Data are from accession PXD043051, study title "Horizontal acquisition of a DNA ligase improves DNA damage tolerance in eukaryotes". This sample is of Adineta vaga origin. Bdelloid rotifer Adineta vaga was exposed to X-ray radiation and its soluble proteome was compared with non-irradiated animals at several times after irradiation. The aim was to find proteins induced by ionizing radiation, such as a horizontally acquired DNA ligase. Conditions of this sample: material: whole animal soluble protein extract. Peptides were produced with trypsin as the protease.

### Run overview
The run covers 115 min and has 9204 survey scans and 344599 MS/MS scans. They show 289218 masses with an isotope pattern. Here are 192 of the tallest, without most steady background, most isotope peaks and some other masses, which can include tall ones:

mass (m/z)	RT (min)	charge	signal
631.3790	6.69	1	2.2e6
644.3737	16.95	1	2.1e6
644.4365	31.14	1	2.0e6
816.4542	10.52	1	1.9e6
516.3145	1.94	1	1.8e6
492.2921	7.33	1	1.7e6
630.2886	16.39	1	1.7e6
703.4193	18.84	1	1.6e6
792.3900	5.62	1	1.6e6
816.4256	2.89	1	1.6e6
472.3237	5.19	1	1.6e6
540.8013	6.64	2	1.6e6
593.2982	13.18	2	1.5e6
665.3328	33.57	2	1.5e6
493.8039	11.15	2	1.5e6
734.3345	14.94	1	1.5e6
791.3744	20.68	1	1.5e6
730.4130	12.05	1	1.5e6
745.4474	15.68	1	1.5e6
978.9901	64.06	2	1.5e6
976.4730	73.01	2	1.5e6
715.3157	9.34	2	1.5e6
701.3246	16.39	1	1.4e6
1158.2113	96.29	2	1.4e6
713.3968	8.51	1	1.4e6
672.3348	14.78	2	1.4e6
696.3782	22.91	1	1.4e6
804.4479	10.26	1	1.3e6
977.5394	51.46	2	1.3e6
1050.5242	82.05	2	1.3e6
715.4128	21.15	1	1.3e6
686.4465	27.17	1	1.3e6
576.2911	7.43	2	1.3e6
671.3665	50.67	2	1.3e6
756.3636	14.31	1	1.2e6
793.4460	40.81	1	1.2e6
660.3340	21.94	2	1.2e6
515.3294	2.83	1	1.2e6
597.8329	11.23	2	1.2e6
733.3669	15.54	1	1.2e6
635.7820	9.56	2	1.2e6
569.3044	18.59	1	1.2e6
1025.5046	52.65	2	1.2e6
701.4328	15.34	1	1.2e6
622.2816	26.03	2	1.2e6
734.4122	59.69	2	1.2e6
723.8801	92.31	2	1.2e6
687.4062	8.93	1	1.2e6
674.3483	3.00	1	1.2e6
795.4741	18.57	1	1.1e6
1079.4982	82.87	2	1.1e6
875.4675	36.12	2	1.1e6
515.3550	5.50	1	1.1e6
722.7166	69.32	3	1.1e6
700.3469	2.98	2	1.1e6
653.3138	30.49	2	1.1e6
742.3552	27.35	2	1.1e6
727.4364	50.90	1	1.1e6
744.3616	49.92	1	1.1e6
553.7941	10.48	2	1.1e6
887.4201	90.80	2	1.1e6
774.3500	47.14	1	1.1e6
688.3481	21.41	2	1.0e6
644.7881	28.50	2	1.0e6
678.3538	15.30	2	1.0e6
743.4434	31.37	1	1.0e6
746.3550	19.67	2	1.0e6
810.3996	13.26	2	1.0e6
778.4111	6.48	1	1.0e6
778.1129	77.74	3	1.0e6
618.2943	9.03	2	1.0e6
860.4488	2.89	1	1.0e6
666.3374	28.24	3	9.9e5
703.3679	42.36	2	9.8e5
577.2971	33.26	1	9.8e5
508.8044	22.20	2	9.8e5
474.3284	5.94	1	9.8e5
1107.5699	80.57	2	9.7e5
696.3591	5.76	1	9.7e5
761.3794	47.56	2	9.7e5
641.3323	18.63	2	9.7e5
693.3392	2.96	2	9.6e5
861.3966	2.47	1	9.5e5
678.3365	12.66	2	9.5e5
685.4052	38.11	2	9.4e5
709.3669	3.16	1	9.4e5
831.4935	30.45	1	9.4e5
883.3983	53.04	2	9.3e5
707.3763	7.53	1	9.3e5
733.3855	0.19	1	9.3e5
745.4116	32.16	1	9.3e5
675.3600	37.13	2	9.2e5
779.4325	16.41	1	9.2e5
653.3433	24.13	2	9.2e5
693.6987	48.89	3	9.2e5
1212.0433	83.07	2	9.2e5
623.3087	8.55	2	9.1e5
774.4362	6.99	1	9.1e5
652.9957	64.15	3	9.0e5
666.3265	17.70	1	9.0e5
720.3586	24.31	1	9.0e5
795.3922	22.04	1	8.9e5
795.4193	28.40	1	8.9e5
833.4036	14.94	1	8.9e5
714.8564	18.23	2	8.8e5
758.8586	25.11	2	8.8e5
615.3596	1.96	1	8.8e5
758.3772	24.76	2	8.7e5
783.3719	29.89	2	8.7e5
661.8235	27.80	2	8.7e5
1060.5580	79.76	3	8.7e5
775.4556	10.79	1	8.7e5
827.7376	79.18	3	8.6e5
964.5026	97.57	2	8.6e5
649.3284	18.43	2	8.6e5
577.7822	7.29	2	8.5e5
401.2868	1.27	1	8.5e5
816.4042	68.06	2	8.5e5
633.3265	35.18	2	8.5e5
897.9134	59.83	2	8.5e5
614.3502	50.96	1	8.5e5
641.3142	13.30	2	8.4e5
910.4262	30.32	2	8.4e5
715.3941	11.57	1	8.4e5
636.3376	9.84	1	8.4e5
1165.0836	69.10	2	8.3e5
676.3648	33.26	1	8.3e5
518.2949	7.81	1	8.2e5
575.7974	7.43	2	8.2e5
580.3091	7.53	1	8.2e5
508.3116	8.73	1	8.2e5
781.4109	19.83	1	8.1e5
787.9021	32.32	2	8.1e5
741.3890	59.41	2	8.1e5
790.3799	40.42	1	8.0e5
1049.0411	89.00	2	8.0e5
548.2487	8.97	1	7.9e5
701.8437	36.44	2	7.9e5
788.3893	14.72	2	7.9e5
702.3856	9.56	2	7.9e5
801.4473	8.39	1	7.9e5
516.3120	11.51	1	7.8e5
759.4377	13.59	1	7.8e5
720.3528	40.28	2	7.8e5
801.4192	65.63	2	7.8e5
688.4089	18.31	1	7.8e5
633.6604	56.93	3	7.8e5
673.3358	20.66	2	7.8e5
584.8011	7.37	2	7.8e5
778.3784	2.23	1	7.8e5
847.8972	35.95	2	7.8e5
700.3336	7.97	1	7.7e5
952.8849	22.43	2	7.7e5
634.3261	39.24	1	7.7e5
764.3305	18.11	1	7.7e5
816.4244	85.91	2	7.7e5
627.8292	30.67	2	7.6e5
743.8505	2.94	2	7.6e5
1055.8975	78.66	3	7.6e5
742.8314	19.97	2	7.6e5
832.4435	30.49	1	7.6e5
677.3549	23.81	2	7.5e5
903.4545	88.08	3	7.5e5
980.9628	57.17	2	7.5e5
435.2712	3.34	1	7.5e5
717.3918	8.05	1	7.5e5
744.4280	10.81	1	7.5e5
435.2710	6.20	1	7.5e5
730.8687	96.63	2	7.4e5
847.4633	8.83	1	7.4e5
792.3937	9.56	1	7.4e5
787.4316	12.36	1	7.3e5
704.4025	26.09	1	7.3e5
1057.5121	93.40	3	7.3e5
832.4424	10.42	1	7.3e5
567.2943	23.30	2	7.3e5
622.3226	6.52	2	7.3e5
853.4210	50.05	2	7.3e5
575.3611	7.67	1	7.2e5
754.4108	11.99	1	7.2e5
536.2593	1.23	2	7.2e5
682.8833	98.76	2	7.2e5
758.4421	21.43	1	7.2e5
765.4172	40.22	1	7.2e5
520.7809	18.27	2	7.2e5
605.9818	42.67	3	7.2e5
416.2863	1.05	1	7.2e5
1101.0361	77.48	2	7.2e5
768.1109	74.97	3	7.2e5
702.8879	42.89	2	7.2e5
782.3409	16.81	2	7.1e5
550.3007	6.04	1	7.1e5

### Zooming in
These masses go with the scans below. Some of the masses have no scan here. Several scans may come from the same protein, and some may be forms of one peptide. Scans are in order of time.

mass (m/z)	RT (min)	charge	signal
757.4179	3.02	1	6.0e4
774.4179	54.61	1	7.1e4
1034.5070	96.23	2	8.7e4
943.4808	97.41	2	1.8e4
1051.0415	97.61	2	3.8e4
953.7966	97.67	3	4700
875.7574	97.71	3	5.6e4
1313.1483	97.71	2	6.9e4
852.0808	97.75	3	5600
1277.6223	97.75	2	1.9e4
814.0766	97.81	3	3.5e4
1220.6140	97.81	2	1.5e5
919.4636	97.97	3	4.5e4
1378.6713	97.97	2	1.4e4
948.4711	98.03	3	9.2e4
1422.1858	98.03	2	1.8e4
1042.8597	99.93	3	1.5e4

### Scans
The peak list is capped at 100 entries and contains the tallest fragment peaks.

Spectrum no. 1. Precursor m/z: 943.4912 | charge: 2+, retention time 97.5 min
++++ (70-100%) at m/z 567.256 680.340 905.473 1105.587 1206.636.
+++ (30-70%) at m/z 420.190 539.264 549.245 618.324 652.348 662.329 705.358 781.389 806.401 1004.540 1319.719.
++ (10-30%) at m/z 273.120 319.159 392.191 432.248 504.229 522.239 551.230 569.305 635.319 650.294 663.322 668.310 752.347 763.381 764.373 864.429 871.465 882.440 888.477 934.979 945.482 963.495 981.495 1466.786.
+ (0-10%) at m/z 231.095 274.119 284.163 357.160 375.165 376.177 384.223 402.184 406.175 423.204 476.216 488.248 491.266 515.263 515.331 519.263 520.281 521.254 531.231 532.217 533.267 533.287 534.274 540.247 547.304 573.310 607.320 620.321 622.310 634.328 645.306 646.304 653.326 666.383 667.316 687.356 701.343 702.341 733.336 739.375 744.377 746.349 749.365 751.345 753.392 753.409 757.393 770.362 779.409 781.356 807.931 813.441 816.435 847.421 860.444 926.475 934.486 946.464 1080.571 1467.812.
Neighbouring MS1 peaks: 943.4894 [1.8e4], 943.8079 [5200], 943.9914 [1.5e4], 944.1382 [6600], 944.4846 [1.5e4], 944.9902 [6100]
Candidate: GSQFFITTVVTSWLDGK, probability 99%
Source protein: Peptidyl-prolyl cis-trans isomerase (EDS130_LOCUS12117, A0A816D7C0, Adineta ricciae)
Annotation: 273.12 -> b3+; 274.12 -> int. SW; 319.16 -> y3+; 375.17 -> int. TSW; 392.19 -> a4+; 420.19 -> b4+; 423.20 -> int. QFF; 432.25 -> y4+; 488.25 -> int. TSWL; 539.26 -> a5+; 549.25 -> b5-H2O+; 567.26 -> b5+; 618.32 -> y5+; 652.35 -> a6+; 662.33 -> b6-H2O+; 680.34 -> b6+; 705.36 -> y6+; 753.39 -> a7+; 763.38 -> b7-H2O+; 781.39 -> b7+; 806.40 -> y7+; 864.43 -> b8-H2O+; 871.47 -> y15++; 882.44 -> b8+; 905.47 -> y8+; 934.49 -> precursor-H2O++; 934.98 -> precursor-NH3++; 963.50 -> b9-H2O+; 981.50 -> b9+; 1004.54 -> y9+; 1080.57 -> b10+; 1105.59 -> y10+; 1206.64 -> y11+; 1319.72 -> y12+; 1466.79 -> y13+

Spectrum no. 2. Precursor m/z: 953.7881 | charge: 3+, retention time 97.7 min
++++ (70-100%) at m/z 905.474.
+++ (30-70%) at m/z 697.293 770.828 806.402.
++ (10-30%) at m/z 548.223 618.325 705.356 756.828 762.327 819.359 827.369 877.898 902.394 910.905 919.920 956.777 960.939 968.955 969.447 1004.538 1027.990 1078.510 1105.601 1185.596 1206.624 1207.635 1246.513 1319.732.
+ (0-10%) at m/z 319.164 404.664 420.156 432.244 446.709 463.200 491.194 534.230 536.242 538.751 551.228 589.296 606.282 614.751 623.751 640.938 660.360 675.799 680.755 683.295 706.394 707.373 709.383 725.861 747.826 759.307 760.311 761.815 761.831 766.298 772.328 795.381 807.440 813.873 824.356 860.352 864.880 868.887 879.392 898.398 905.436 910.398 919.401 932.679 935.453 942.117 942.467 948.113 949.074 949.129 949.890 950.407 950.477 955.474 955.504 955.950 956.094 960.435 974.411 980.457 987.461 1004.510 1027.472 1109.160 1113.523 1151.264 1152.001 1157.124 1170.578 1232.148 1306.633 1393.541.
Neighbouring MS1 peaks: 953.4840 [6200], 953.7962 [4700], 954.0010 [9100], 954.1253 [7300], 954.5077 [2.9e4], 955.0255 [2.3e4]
Compared with scan 1, this peptide measures about 973.37 Da heavier. Recurring here: that scan's y5+, y6+, y7+, y8+, y9+, y10+, y11+ and y12+. Shifted by that mass: that scan's b3+ to 1246.51 (b13+ here).
Candidate: SM(ox)ANAGPNTNGSQFFITTVVTSWLDGK, probability 98%
Source protein: Peptidyl-prolyl cis-trans isomerase (EDS130_LOCUS12117, A0A816D7C0, Adineta ricciae)
Annotation: 319.16 -> y3+; 420.16 -> b4+; 432.24 -> y4+; 463.20 -> a5+; 491.19 -> b5+; 548.22 -> b6+; 618.33 -> y5+; 660.36 -> y12++; 705.36 -> y6+; 759.31 -> b8+; 806.40 -> y7+; 807.44 -> y14++; 860.35 -> b9+; 905.47 -> y8+; 910.40 -> b10-CH4SO+; 948.11 -> precursor-NH3+++; 974.41 -> b10+; 1004.54 -> y9+; 1105.60 -> y10+; 1206.62 -> y11+; 1207.64 -> y11+ isotope; 1246.51 -> b13+; 1319.73 -> y12+

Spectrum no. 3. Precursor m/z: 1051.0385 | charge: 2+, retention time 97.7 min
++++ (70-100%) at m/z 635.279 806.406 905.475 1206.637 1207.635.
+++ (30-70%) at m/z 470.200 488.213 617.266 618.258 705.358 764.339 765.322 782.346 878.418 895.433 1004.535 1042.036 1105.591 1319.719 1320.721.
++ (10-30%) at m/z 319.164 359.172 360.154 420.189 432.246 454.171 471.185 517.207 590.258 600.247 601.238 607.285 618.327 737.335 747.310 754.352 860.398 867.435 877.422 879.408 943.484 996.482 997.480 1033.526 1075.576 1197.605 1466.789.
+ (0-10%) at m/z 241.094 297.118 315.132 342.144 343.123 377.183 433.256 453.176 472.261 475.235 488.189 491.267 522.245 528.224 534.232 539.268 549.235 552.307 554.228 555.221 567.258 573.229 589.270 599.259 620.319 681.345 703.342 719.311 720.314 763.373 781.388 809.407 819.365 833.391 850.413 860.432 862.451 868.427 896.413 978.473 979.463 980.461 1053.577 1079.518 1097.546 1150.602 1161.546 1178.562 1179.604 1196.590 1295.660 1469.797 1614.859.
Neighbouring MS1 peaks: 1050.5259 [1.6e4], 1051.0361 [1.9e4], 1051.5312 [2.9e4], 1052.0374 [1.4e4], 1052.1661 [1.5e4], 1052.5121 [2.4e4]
Compared with scan 1, the neutral mass is about 215.09 Da heavier. Shared peaks include scan 1's y6+, y7+, y8+, y9+, y10+, y11+, y12+ and y13+. Shifted by that mass: that scan's b3+ to 488.21 (b5+ here), b4+ to 635.28 (b6+ here), b5+ to 782.35 (b7+ here), b6+ to 895.43 (b8+ here), b7+ to 996.48 (b9+ here).
Candidate: TNGSQFFITTVVTSWLDGK, probability 99%
Source protein: Peptidyl-prolyl cis-trans isomerase (EDS130_LOCUS12117, A0A816D7C0, Adineta ricciae)
Annotation: 319.16 -> y3+; 342.14 -> b4-H2O+; 343.12 -> b4-NH3+; 360.15 -> b4+; 420.19 -> int. GSQF; 432.25 -> y4+; 470.20 -> b5-H2O+; 471.19 -> b5-NH3+; 488.21 -> b5+; 607.29 -> a6+; 617.27 -> b6-H2O+; 618.26 -> b6-NH3+; 618.33 -> y5+; 635.28 -> b6+; 705.36 -> y6+; 754.35 -> a7+; 764.34 -> b7-H2O+; 765.32 -> b7-NH3+; 782.35 -> b7+; 806.41 -> y7+; 862.45 -> y15-H2O++; 867.44 -> a8+; 877.42 -> b8-H2O+; 895.43 -> b8+; 905.48 -> y8+; 943.48 -> y17++; 978.47 -> b9-H2O+; 979.46 -> b9-NH3+; 980.46 -> b9-NH3+ isotope; 996.48 -> b9+; 997.48 -> b9+ isotope; 1004.54 -> y9+; 1042.04 -> precursor-H2O++; 1079.52 -> b10-H2O+; 1105.59 -> y10+; 1196.59 -> b11+; 1206.64 -> y11+; 1207.64 -> y11+ isotope; 1295.66 -> b12+; 1319.72 -> y12+; 1320.72 -> y12+ isotope; 1466.79 -> y13+

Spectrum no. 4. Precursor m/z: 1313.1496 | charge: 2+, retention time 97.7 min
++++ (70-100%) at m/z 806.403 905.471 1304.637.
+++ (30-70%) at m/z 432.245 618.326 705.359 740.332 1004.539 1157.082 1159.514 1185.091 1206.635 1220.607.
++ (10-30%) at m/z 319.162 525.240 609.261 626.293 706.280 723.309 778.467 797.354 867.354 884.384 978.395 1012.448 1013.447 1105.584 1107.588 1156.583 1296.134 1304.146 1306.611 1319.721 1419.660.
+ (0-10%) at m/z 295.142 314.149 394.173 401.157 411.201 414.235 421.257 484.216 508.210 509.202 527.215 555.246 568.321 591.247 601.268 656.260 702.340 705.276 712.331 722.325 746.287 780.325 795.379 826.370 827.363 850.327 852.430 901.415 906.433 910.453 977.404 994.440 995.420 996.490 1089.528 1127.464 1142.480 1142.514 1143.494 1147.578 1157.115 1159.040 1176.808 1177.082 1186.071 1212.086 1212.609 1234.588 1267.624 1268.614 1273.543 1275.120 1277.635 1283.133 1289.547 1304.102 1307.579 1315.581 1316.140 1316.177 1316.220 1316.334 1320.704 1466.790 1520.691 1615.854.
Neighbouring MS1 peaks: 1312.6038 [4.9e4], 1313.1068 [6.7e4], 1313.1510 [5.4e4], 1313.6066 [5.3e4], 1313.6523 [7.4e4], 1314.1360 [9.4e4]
Against scan 3, this peptide measures about 524.22 Da heavier. The peaks in common include scan 3's y6+, y7+, y8+, y9+, y10+, y11+, y12+ and y13+. Moved by the same mass: that scan's b4+ to 884.38 (b10+ here), b5+ to 1012.45 (b11+ here), b6+ to 1159.51 (b12+ here), b8+ to 1419.66 (b14+ here), b9+ to 1520.69 (b15+ here).
Candidate: ANAGPNTNGSQFFITTVVTSWLDGK, probability 99%
Source protein: Peptidyl-prolyl cis-trans isomerase (EDS130_LOCUS12117, A0A816D7C0, Adineta ricciae)
Annotation: 295.14 -> int. FF; 314.15 -> b4+; 319.16 -> y3+; 394.17 -> b5-NH3+; 411.20 -> b5+; 414.24 -> y4-H2O+; 432.25 -> y4+; 484.22 -> int. PNTNG; 508.21 -> b6-NH3+; 525.24 -> b6+; 609.26 -> b7-NH3+; 618.33 -> y5+; 626.29 -> b7+; 705.36 -> y6+; 722.33 -> b8-H2O+; 723.31 -> b8-NH3+; 740.33 -> b8+; 780.33 -> b9-NH3+; 797.35 -> b9+; 806.40 -> y7+; 867.35 -> b10-NH3+; 884.38 -> b10+; 905.47 -> y8+; 994.44 -> b11-H2O+; 995.42 -> b11-NH3+; 1004.54 -> y9+; 1012.45 -> b11+; 1013.45 -> b11+ isotope; 1105.58 -> y10+; 1142.48 -> b12-NH3+; 1147.58 -> y21-H2O++; 1156.58 -> y21++; 1157.08 -> y21++ isotope; 1159.51 -> b12+; 1185.09 -> y22++; 1206.64 -> y11+; 1212.09 -> y23-NH3++; 1220.61 -> y23++; 1268.61 -> y24-H2O++; 1277.64 -> y24++; 1289.55 -> b13-NH3+; 1304.15 -> precursor-H2O++; 1304.64 -> precursor-NH3++; 1319.72 -> y12+; 1419.66 -> b14+; 1466.79 -> y13+; 1520.69 -> b15+

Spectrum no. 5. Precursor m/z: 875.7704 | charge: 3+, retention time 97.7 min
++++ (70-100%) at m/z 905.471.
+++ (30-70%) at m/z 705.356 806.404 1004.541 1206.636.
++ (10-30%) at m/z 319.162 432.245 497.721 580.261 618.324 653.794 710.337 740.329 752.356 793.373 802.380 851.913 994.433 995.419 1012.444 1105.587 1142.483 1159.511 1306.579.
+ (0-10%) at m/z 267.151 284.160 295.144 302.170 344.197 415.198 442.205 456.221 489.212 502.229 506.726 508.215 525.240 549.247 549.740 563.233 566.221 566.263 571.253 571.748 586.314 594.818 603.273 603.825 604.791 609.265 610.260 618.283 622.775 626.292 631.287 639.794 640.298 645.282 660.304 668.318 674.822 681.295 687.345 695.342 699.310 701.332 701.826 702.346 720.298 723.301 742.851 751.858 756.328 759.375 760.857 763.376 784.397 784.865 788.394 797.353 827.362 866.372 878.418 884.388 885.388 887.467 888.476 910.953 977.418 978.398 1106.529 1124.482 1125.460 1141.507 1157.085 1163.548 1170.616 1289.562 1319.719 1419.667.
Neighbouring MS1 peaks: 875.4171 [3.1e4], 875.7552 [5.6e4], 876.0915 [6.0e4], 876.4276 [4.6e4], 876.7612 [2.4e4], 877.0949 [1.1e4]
The same neutral mass as scan 4, in a different charge state and at about the same time. The peaks in common include scan 4's y5+, y6+, y7+, y8+, y9+, y10+, y11+ and y12+.
Candidate: ANAGPNTNGSQFFITTVVTSWLDGK, probability 99%
Source protein: Peptidyl-prolyl cis-trans isomerase (EDS130_LOCUS12117, A0A816D7C0, Adineta ricciae)
Annotation: 267.15 -> int. FF-CO; 284.16 -> int. TTV-H2O; 295.14 -> int. FF; 302.17 -> int. TTV; 319.16 -> y3+; 415.20 -> int. WLD; 432.25 -> y4+; 502.23 -> int. SWLD; 508.22 -> b6-NH3+; 525.24 -> b6+; 594.82 -> y11-H2O++; 603.83 -> y11++; 609.27 -> b7-NH3+; 618.32 -> y5+; 626.29 -> b7+; 687.35 -> y6-H2O+; 705.36 -> y6+; 723.30 -> b8-NH3+; 740.33 -> b8+; 788.39 -> y7-H2O+; 797.35 -> b9+; 806.40 -> y7+; 866.37 -> b10-H2O+; 884.39 -> b10+; 885.39 -> b10+ isotope; 887.47 -> y8-H2O+; 888.48 -> y8-H2O+ isotope; 905.47 -> y8+; 994.43 -> b11-H2O+; 995.42 -> b11-NH3+; 1004.54 -> y9+; 1012.44 -> b11+; 1105.59 -> y10+; 1141.51 -> b12-H2O+; 1142.48 -> b12-NH3+; 1159.51 -> b12+; 1206.64 -> y11+; 1289.56 -> b13-NH3+; 1306.58 -> b13+; 1319.72 -> y12+; 1419.67 -> b14+

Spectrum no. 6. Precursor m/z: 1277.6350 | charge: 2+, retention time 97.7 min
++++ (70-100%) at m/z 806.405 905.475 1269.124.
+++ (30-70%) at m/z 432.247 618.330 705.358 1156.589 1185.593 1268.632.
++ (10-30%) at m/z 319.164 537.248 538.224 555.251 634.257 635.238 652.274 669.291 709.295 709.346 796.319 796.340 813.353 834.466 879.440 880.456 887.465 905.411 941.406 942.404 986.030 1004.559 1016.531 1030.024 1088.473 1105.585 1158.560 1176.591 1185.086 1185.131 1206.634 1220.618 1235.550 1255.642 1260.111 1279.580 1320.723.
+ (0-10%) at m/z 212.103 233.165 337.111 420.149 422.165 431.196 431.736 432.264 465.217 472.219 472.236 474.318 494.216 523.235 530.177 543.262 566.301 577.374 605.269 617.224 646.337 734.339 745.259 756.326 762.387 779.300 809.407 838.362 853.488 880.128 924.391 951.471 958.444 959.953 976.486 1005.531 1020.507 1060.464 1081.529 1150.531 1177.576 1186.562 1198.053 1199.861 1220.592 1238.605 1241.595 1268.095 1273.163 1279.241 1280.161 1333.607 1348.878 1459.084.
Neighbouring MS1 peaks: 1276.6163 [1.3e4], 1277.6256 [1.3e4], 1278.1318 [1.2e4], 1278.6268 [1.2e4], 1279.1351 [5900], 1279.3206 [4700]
Relative to scan 4, the neutral mass is about 71.03 Da lighter. The peaks in common include that scan's y7+, y8+, y9+, y10+, y11+, y21++, y22++ and y23++. Moved by the same mass: scan 4's b7+ to 555.25 (b6+ here), b8+ to 669.29 (b7+ here), b10+ to 813.35 (b9+ here), b11+ to 941.41 (b10+ here), b12+ to 1088.47 (b11+ here).
Candidate: NAGPNTNGSQFFITTVVTSWLDGK, probability 99%
Source protein: Peptidyl-prolyl cis-trans isomerase (EDS130_LOCUS12117, A0A816D7C0, Adineta ricciae)
Annotation: 212.10 -> int. PN; 319.16 -> y3+; 432.25 -> y4+; 472.22 -> int. WLDG; 537.25 -> b6-H2O+; 538.22 -> b6-NH3+; 555.25 -> b6+; 618.33 -> y5+; 652.27 -> b7-NH3+; 669.29 -> b7+; 705.36 -> y6+; 709.30 -> b8-NH3+; 796.32 -> b9-NH3+; 806.41 -> y7+; 813.35 -> b9+; 887.47 -> y8-H2O+; 905.48 -> y8+; 924.39 -> b10-NH3+; 941.41 -> b10+; 1004.56 -> y9+; 1088.47 -> b11+; 1105.59 -> y10+; 1156.59 -> y21++; 1176.59 -> y22-NH3++; 1185.09 -> y22++; 1185.59 -> y22++ isotope; 1206.63 -> y11+; 1220.62 -> y23++; 1235.55 -> b12+; 1268.63 -> precursor-H2O++; 1269.12 -> precursor-NH3++

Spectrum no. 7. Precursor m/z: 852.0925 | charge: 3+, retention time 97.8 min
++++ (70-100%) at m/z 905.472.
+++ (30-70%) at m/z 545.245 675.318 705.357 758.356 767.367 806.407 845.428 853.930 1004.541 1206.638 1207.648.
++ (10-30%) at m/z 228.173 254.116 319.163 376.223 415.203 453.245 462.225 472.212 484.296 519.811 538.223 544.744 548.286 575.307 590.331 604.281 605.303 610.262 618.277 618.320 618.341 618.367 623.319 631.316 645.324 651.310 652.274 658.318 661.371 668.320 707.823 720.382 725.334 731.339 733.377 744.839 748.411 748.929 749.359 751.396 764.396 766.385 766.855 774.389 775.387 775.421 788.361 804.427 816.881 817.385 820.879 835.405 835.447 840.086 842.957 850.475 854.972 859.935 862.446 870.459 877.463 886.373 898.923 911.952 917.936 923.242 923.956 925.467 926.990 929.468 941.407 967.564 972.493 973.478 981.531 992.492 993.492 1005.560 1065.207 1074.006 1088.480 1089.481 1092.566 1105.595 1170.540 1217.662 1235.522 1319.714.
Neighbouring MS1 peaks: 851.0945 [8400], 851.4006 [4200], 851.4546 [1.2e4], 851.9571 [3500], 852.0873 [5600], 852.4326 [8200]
Same neutral mass as scan 6, at another charge and at about the same time. The peaks in common include that scan's y3+, y5+, y6+, y7+, y8+, y9+, y10+ and y11+.
Candidate: NAGPNTNGSQFFITTVVTSWLDGK, probability 90%
Source protein: Peptidyl-prolyl cis-trans isomerase (EDS130_LOCUS12117, A0A816D7C0, Adineta ricciae)
Annotation: 319.16 -> y3+; 453.25 -> y8++; 538.22 -> b6-NH3+; 618.32 -> y5+; 652.27 -> b7-NH3+; 705.36 -> y6+; 806.41 -> y7+; 862.45 -> y15-H2O++; 905.47 -> y8+; 941.41 -> b10+; 1004.54 -> y9+; 1088.48 -> b11+; 1105.60 -> y10+; 1206.64 -> y11+; 1207.65 -> y11+ isotope; 1235.52 -> b12+; 1319.71 -> y12+

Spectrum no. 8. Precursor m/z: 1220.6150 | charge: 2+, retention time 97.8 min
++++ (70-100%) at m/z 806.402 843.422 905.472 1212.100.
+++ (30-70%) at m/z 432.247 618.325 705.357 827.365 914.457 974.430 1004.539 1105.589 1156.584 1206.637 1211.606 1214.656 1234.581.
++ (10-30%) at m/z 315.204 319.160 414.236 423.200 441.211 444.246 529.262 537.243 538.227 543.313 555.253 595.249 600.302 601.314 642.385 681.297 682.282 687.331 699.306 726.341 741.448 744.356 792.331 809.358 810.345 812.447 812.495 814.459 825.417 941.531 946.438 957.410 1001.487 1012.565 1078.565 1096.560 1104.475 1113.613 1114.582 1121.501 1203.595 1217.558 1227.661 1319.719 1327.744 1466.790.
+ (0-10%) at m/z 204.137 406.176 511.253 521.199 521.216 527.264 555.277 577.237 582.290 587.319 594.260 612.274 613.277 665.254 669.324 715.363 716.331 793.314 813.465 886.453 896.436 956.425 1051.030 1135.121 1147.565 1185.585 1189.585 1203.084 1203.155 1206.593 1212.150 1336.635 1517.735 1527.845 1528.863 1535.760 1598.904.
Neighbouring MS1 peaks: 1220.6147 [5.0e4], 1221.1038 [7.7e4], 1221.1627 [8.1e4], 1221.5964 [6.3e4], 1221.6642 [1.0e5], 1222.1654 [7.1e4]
Compared with scan 6, the neutral mass is about 114.04 Da lighter. Shared peaks include that scan's y5+, y6+, y7+, y8+, y9+, y10+, y11+ and y21++. Moved by the same mass: scan 6's b6+ to 441.21 (b5+ here), b7+ to 555.25 (b6+ here), b9+ to 699.31 (b8+ here), b10+ to 827.37 (b9+ here), b11+ to 974.43 (b10+ here).
Candidate: AGPNTNGSQFFITTVVTSWLDGK, probability 99%
Source protein: Peptidyl-prolyl cis-trans isomerase (EDS130_LOCUS12117, A0A816D7C0, Adineta ricciae)
Annotation: 204.14 -> y2+; 319.16 -> y3+; 414.24 -> y4-H2O+; 423.20 -> b5-H2O+; 432.25 -> y4+; 441.21 -> b5+; 537.24 -> b6-H2O+; 538.23 -> b6-NH3+; 555.25 -> b6+; 594.26 -> b7-H2O+; 595.25 -> b7-NH3+; 612.27 -> b7+; 618.33 -> y5+; 681.30 -> b8-H2O+; 682.28 -> b8-NH3+; 699.31 -> b8+; 705.36 -> y6+; 806.40 -> y7+; 809.36 -> b9-H2O+; 810.35 -> b9-NH3+; 827.37 -> b9+; 905.47 -> y8+; 946.44 -> a10+; 956.43 -> b10-H2O+; 957.41 -> b10-NH3+; 974.43 -> b10+; 1004.54 -> y9+; 1051.03 -> y19++; 1104.48 -> b11-NH3+; 1105.59 -> y10+; 1121.50 -> b11+; 1156.58 -> y21++; 1206.59 -> a12+; 1206.64 -> y11+; 1211.61 -> precursor-H2O++; 1212.10 -> precursor-NH3++; 1217.56 -> b12-NH3+; 1234.58 -> b12+; 1319.72 -> y12+; 1466.79 -> y13+; 1517.74 -> b15-H2O+; 1535.76 -> b15+

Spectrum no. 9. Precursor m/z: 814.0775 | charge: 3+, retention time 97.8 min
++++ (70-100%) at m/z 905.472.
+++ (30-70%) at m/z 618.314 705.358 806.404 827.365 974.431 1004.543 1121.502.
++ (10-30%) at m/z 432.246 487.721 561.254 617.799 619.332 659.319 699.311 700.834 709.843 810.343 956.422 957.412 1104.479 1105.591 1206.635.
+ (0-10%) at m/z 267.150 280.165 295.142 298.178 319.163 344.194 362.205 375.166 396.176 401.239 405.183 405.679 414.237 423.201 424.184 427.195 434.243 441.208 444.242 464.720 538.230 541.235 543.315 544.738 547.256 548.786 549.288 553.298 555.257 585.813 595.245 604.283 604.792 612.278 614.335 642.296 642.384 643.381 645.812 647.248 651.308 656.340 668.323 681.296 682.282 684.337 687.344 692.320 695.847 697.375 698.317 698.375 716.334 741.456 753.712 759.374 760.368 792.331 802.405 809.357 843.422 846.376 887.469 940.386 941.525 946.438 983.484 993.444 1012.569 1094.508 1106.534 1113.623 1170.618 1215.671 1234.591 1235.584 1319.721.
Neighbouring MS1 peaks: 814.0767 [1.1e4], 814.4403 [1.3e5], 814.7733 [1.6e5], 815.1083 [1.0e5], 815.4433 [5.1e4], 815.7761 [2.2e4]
Same neutral mass as scan 8, at another charge and at about the same time. The peaks in common include scan 8's y4+, y6+, y7+, y8+, y9+, y10+, y11+ and y12+.
Candidate: AGPNTNGSQFFITTVVTSWLDGK, probability 99%
Source protein: Peptidyl-prolyl cis-trans isomerase (EDS130_LOCUS12117, A0A816D7C0, Adineta ricciae)
Annotation: 267.15 -> int. FF-CO; 295.14 -> int. FF; 319.16 -> y3+; 362.21 -> int. FIT; 375.17 -> int. TSW; 401.24 -> int. TTVV; 414.24 -> y4-H2O+; 423.20 -> b5-H2O+; 424.18 -> b5-NH3+; 427.20 -> int. PNTN; 432.25 -> y4+; 441.21 -> b5+; 538.23 -> b6-NH3+; 553.30 -> y10++; 555.26 -> b6+; 595.25 -> b7-NH3+; 612.28 -> b7+; 681.30 -> b8-H2O+; 682.28 -> b8-NH3+; 687.34 -> y6-H2O+; 699.31 -> b8+; 705.36 -> y6+; 806.40 -> y7+; 809.36 -> b9-H2O+; 810.34 -> b9-NH3+; 827.37 -> b9+; 887.47 -> y8-H2O+; 905.47 -> y8+; 946.44 -> a10+; 956.42 -> b10-H2O+; 957.41 -> b10-NH3+; 974.43 -> b10+; 1004.54 -> y9+; 1104.48 -> b11-NH3+; 1105.59 -> y10+; 1121.50 -> b11+; 1206.64 -> y11+; 1234.59 -> b12+; 1235.58 -> b12+ isotope; 1319.72 -> y12+

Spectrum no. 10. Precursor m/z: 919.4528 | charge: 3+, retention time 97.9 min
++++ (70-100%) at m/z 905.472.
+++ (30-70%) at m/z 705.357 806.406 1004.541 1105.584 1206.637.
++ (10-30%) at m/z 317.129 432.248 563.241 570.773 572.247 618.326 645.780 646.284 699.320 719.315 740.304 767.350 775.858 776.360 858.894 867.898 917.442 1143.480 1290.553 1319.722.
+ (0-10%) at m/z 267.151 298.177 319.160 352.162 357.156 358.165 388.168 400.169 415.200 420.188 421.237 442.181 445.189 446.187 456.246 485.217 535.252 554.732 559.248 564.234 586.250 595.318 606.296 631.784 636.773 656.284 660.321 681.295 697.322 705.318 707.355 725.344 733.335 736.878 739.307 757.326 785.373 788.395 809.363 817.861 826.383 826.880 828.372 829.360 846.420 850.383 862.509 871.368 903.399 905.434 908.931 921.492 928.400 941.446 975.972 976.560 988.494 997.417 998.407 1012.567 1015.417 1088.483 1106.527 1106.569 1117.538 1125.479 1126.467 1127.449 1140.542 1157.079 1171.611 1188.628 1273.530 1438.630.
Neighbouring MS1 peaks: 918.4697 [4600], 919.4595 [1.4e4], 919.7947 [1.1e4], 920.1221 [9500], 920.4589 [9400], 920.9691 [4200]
Against scan 5, the neutral mass is about 131.05 Da heavier. Shared peaks include that scan's y5+, y6+, y7+, y8+, y9+, y10+, y11+ and y12+. Shifted by that mass: that scan's b6+ to 656.28 (b7+ here), b7+ to 757.33 (b8+ here), b8+ to 871.37 (b9+ here), b9+ to 928.40 (b10+ here), b10+ to 1015.42 (b11+ here).
Candidate: MANAGPNTNGSQFFITTVVTSWLDGK, probability 99%
Source protein: Peptidyl-prolyl cis-trans isomerase (EDS130_LOCUS12117, A0A816D7C0, Adineta ricciae)
Annotation: 317.13 -> b3+; 319.16 -> y3+; 388.17 -> b4+; 415.20 -> int. WLD; 420.19 -> int. GSQF; 432.25 -> y4+; 445.19 -> b5+; 595.32 -> y11-NH3++; 618.33 -> y5+; 656.28 -> b7+; 705.36 -> y6+; 739.31 -> b8-H2O+; 740.30 -> b8-NH3+; 757.33 -> b8+; 788.40 -> y7-H2O+; 806.41 -> y7+; 871.37 -> b9+; 905.47 -> y8+; 928.40 -> b10+; 997.42 -> b11-H2O+; 998.41 -> b11-NH3+; 1004.54 -> y9+; 1015.42 -> b11+; 1105.58 -> y10+; 1125.48 -> b12-H2O+; 1126.47 -> b12-NH3+; 1143.48 -> b12+; 1188.63 -> y11-H2O+; 1206.64 -> y11+; 1273.53 -> b13-NH3+; 1290.55 -> b13+; 1319.72 -> y12+

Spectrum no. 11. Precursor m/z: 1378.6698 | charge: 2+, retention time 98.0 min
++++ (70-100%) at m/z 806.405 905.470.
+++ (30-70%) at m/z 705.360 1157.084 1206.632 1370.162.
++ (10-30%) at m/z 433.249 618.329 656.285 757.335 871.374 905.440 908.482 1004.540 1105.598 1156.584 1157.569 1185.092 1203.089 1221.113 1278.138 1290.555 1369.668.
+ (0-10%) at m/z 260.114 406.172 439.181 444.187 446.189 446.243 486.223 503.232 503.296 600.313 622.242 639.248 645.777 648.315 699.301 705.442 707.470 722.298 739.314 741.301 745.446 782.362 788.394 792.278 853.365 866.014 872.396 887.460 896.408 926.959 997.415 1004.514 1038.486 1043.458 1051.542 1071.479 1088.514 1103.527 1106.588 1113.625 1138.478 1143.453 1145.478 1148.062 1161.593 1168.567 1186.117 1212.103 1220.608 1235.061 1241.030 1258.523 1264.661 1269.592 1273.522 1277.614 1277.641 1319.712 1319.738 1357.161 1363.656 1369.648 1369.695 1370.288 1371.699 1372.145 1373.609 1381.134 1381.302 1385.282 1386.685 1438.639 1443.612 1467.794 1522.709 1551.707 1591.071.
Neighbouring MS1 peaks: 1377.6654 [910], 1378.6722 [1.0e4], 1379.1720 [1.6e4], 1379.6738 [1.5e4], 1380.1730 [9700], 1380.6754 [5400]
Same neutral mass as scan 10, at another charge and at about the same time. Recurring here: scan 10's y5+, y6+, y7+, y8+, y9+, y10+, y11+ and y12+.
Candidate: MANAGPNTNGSQFFITTVVTSWLDGK, probability 99%
Source protein: Peptidyl-prolyl cis-trans isomerase (EDS130_LOCUS12117, A0A816D7C0, Adineta ricciae)
Annotation: 600.31 -> y5-H2O+; 618.33 -> y5+; 639.25 -> b7-NH3+; 656.29 -> b7+; 705.36 -> y6+; 739.31 -> b8-H2O+; 757.34 -> b8+; 788.39 -> y7-H2O+; 806.41 -> y7+; 853.37 -> b9-H2O+; 871.37 -> b9+; 887.46 -> y8-H2O+; 905.47 -> y8+; 997.42 -> b11-H2O+; 1004.54 -> y9+; 1105.60 -> y10+; 1148.06 -> y21-NH3++; 1156.58 -> y21++; 1157.08 -> y21++ isotope; 1185.09 -> y22++; 1206.63 -> y11+; 1212.10 -> y23-NH3++; 1220.61 -> y23++; 1221.11 -> y23++ isotope; 1273.52 -> b13-NH3+; 1277.64 -> y24++; 1290.56 -> b13+; 1319.71 -> y12+; 1369.67 -> precursor-H2O++; 1370.16 -> precursor-NH3++

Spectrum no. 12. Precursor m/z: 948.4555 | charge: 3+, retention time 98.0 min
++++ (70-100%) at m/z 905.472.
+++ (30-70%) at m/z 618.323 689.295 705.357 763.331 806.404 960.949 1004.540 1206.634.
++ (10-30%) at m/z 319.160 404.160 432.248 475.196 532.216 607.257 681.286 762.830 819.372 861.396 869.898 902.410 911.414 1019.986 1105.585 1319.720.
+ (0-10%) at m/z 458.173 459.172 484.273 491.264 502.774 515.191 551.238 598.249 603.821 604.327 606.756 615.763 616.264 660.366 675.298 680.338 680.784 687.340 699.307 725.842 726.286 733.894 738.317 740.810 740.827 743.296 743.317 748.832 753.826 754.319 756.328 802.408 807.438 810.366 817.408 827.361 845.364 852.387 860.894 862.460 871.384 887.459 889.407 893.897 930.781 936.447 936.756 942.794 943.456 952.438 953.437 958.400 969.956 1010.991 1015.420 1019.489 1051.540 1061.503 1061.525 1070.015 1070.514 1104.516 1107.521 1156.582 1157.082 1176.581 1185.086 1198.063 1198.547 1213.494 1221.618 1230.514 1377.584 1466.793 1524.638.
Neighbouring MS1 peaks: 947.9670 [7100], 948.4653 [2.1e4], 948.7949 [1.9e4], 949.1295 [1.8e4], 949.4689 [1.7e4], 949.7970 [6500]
Relative to scan 2, the neutral mass is about 16.00 Da lighter. The peaks in common include scan 2's y7+, y8+, y9+, y10+, y11+, y12+, y12++ and y14++. Shifted by that mass: that scan's b4+ to 404.16, b5+ to 475.20, b6+ to 532.22, b8+ to 743.32, b10+ to 958.40.
Candidate: SMANAGPNTNGSQFFITTVVTSWLDGK, probability 99%
Source protein: Peptidyl-prolyl cis-trans isomerase (EDS130_LOCUS12117, A0A816D7C0, Adineta ricciae)
Annotation: 319.16 -> y3+; 404.16 -> b4+; 432.25 -> y4+; 458.17 -> b5-NH3+; 475.20 -> b5+; 502.77 -> y9++; 515.19 -> b6-NH3+; 532.22 -> b6+; 603.82 -> y11++; 618.32 -> y5+; 660.37 -> y12++; 687.34 -> y6-H2O+; 705.36 -> y6+; 726.29 -> b8-NH3+; 733.89 -> y13++; 743.32 -> b8+; 806.40 -> y7+; 807.44 -> y14++; 862.46 -> y15-H2O++; 887.46 -> y8-H2O+; 905.47 -> y8+; 942.79 -> precursor-NH3+++; 958.40 -> b10+; 1004.54 -> y9+; 1015.42 -> b11+; 1105.59 -> y10+; 1156.58 -> y21++; 1157.08 -> y21++ isotope; 1176.58 -> y22-NH3++; 1185.09 -> y22++; 1206.63 -> y11+; 1213.49 -> b13-NH3+; 1230.51 -> b13+; 1319.72 -> y12+; 1377.58 -> b14+; 1466.79 -> y13+; 1524.64 -> b15+

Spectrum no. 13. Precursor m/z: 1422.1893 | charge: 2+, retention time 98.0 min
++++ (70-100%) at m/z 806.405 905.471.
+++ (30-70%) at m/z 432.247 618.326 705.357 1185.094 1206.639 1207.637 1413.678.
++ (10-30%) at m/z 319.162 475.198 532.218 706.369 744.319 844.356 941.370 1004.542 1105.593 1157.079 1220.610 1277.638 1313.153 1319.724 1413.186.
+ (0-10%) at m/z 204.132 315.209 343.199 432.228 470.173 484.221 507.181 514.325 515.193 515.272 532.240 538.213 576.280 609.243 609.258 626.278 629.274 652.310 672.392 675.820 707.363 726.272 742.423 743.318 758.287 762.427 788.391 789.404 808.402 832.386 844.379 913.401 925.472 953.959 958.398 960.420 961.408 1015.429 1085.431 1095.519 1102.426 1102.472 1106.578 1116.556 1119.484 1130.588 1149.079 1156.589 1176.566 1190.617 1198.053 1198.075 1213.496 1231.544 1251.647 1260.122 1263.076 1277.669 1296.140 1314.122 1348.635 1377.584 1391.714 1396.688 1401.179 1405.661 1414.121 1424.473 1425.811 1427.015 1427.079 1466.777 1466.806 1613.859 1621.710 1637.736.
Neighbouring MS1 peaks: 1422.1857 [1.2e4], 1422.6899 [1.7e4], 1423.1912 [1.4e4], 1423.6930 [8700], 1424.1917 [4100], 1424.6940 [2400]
The same neutral mass as scan 12, in a different charge state and at about the same time. The peaks in common include scan 12's y8+, y9+, y10+, y11+, y12+, y13+, y21++ and y22++.
Candidate: SMANAGPNTNGSQFFITTVVTSWLDGK, probability 99%
Source protein: Peptidyl-prolyl cis-trans isomerase (EDS130_LOCUS12117, A0A816D7C0, Adineta ricciae)
Annotation: 204.13 -> y2+; 319.16 -> y3+; 432.25 -> y4+; 475.20 -> b5+; 515.19 -> b6-NH3+; 532.22 -> b6+; 618.33 -> y5+; 629.27 -> b7+; 705.36 -> y6+; 743.32 -> b8+; 788.39 -> y7-H2O+; 806.41 -> y7+; 844.36 -> b9+; 905.47 -> y8+; 941.37 -> b10-NH3+; 958.40 -> b10+; 1004.54 -> y9+; 1015.43 -> b11+; 1085.43 -> b12-NH3+; 1102.47 -> b12+; 1105.59 -> y10+; 1156.59 -> y21++; 1176.57 -> y22-NH3++; 1185.09 -> y22++; 1206.64 -> y11+; 1207.64 -> y11+ isotope; 1213.50 -> b13-NH3+; 1220.61 -> y23++; 1277.64 -> y24++; 1313.15 -> y25++; 1319.72 -> y12+; 1377.58 -> b14+; 1413.19 -> precursor-H2O++; 1413.68 -> precursor-NH3++; 1466.78 -> y13+; 1613.86 -> y14+; 1637.74 -> b16+

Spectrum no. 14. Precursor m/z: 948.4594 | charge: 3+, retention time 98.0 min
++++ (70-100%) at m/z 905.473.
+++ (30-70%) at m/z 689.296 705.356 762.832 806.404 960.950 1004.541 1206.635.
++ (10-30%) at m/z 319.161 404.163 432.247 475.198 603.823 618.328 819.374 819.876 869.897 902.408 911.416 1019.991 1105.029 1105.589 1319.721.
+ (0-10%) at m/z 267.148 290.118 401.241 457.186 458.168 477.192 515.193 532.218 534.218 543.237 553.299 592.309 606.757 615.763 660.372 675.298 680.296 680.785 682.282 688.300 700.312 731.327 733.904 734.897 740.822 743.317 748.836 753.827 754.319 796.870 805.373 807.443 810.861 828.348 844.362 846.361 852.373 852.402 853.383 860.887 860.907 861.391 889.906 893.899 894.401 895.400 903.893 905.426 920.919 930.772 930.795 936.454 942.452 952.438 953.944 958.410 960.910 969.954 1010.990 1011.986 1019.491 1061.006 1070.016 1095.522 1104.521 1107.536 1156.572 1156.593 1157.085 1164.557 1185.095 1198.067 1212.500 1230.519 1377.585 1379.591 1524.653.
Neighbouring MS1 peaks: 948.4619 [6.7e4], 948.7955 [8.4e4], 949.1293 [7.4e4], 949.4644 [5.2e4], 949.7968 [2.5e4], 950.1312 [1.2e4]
The same neutral mass as scan 13, at another charge and at about the same time. The peaks in common include scan 13's y7+, y8+, y9+, y10+, y11+, y12+, y21++ and y22++.
Candidate: SMANAGPNTNGSQFFITTVVTSWLDGK, probability 99%
Source protein: Peptidyl-prolyl cis-trans isomerase (EDS130_LOCUS12117, A0A816D7C0, Adineta ricciae)
Annotation: 290.12 -> b3+; 319.16 -> y3+; 401.24 -> int. TTVV; 404.16 -> b4+; 432.25 -> y4+; 457.19 -> b5-H2O+; 458.17 -> b5-NH3+; 475.20 -> b5+; 515.19 -> b6-NH3+; 532.22 -> b6+; 553.30 -> y10++; 603.82 -> y11++; 618.33 -> y5+; 660.37 -> y12++; 705.36 -> y6+; 733.90 -> y13++; 743.32 -> b8+; 806.40 -> y7+; 807.44 -> y14++; 844.36 -> b9+; 905.47 -> y8+; 942.45 -> precursor-H2O+++; 958.41 -> b10+; 1004.54 -> y9+; 1105.59 -> y10+; 1156.57 -> y21++; 1185.10 -> y22++; 1206.64 -> y11+; 1212.50 -> b13-H2O+; 1230.52 -> b13+; 1319.72 -> y12+; 1377.59 -> b14+; 1524.65 -> b15+

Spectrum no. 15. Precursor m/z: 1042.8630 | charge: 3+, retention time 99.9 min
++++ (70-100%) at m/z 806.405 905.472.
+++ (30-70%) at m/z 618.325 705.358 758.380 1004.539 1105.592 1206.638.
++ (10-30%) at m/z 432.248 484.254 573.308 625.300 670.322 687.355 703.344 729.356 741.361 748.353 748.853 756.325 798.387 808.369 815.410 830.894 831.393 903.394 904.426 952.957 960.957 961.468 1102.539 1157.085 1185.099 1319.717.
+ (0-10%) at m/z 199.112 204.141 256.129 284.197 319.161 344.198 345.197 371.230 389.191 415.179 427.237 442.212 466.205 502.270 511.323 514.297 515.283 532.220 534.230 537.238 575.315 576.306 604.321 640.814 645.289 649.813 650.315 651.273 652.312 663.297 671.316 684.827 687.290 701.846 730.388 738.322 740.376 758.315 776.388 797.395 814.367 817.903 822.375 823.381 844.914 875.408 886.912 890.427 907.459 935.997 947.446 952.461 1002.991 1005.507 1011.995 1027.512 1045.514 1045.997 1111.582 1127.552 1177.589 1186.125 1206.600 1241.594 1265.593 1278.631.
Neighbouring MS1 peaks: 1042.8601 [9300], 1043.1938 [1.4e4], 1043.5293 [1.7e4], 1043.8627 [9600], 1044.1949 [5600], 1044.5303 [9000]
Compared with scan 13, the neutral mass is about 283.20 Da heavier. The peaks in common include scan 13's y6+, y7+, y8+, y9+, y10+, y11+, y12+ and y22++. Shifted by that mass: scan 13's b6+ to 815.41 (b9+ here), b9+ to 1127.55 (b12+ here), b10+ to 1241.59 (b13+ here).
Candidate: GLLSMANAGPNTNGSQFFITTVVTSWLDGK, probability 99%
Source protein: Peptidyl-prolyl cis-trans isomerase (EDS130_LOCUS12117, A0A816D7C0, Adineta ricciae)
Annotation: 284.20 -> b3+; 319.16 -> y3+; 371.23 -> b4+; 432.25 -> y4+; 484.25 -> b5-H2O+; 502.27 -> b5+; 573.31 -> b6+; 618.33 -> y5+; 670.32 -> b7-NH3+; 687.36 -> b7+; 705.36 -> y6+; 730.39 -> a8+; 740.38 -> b8-H2O+; 741.36 -> b8-NH3+; 758.38 -> b8+; 797.40 -> b9-H2O+; 798.39 -> b9-NH3+; 806.41 -> y7+; 815.41 -> b9+; 905.47 -> y8+; 1004.54 -> y9+; 1105.59 -> y10+; 1127.55 -> b12+; 1185.10 -> y22++; 1206.64 -> y11+; 1241.59 -> b13+; 1319.72 -> y12+

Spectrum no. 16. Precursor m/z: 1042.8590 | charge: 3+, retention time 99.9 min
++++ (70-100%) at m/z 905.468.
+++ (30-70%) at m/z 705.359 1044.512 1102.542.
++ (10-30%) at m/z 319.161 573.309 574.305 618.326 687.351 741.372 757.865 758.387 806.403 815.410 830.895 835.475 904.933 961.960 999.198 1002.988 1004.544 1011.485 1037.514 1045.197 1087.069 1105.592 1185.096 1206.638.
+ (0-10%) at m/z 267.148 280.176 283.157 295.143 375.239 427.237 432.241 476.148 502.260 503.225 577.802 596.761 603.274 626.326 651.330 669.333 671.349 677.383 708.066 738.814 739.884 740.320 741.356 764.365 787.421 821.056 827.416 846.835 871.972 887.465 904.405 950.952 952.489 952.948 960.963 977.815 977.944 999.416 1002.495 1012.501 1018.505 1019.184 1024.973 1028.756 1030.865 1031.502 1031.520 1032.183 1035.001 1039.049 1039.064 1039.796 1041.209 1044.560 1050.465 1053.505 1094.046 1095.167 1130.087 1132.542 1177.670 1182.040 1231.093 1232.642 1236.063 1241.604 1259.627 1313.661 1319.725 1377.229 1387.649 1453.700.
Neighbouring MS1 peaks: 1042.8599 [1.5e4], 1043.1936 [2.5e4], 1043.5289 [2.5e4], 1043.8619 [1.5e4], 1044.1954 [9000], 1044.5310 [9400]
Same precursor as scan 15 and at about the same time. The peaks in common include scan 15's y6+, y7+, y8+, y9+, y10+, y11+, y12+ and y22++.
Candidate: GLLSMANAGPNTNGSQFFITTVVTSWLDGK, probability 99%
Source protein: Peptidyl-prolyl cis-trans isomerase (EDS130_LOCUS12117, A0A816D7C0, Adineta ricciae)
Annotation: 319.16 -> y3+; 432.24 -> y4+; 573.31 -> b6+; 618.33 -> y5+; 669.33 -> b7-H2O+; 687.35 -> b7+; 705.36 -> y6+; 741.36 -> b8-NH3+; 758.39 -> b8+; 806.40 -> y7+; 815.41 -> b9+; 887.47 -> y8-H2O+; 905.47 -> y8+; 1004.54 -> y9+; 1105.59 -> y10+; 1185.10 -> y22++; 1206.64 -> y11+; 1241.60 -> b13+; 1319.73 -> y12+

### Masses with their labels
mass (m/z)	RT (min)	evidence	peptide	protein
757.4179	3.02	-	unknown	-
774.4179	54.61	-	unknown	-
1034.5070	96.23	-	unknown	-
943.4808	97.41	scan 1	GSQFFITTVVTSWLDGK	Peptidyl-prolyl cis-trans isomerase (A0A816D7C0)
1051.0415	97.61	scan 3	TNGSQFFITTVVTSWLDGK	Peptidyl-prolyl cis-trans isomerase (A0A816D7C0)
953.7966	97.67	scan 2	SM(ox)ANAGPNTNGSQFFITTVVTSWLDGK	Peptidyl-prolyl cis-trans isomerase (A0A816D7C0)
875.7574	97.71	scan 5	ANAGPNTNGSQFFITTVVTSWLDGK	Peptidyl-prolyl cis-trans isomerase (A0A816D7C0)
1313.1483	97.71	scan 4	ANAGPNTNGSQFFITTVVTSWLDGK	Peptidyl-prolyl cis-trans isomerase (A0A816D7C0)
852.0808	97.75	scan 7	NAGPNTNGSQFFITTVVTSWLDGK	Peptidyl-prolyl cis-trans isomerase (A0A816D7C0)
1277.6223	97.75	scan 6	NAGPNTNGSQFFITTVVTSWLDGK	Peptidyl-prolyl cis-trans isomerase (A0A816D7C0)
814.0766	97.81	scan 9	AGPNTNGSQFFITTVVTSWLDGK	Peptidyl-prolyl cis-trans isomerase (A0A816D7C0)
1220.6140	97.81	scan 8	AGPNTNGSQFFITTVVTSWLDGK	Peptidyl-prolyl cis-trans isomerase (A0A816D7C0)
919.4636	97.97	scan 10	MANAGPNTNGSQFFITTVVTSWLDGK	Peptidyl-prolyl cis-trans isomerase (A0A816D7C0)
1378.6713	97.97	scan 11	MANAGPNTNGSQFFITTVVTSWLDGK	Peptidyl-prolyl cis-trans isomerase (A0A816D7C0)
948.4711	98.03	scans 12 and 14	SMANAGPNTNGSQFFITTVVTSWLDGK	Peptidyl-prolyl cis-trans isomerase (A0A816D7C0)
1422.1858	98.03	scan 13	SMANAGPNTNGSQFFITTVVTSWLDGK	Peptidyl-prolyl cis-trans isomerase (A0A816D7C0)
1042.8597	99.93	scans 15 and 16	GLLSMANAGPNTNGSQFFITTVVTSWLDGK	Peptidyl-prolyl cis-trans isomerase (A0A816D7C0)

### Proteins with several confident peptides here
- Scans 1, 2, 3, 4, 5, 6, 7, 8, 9, 10, 11, 12, 13, 14, 15 and 16: 8 peptides of Peptidyl-prolyl cis-trans isomerase (EDS130_LOCUS12117, A0A816D7C0, Adineta ricciae). These scans cover residues 96-125 of its 164 residues.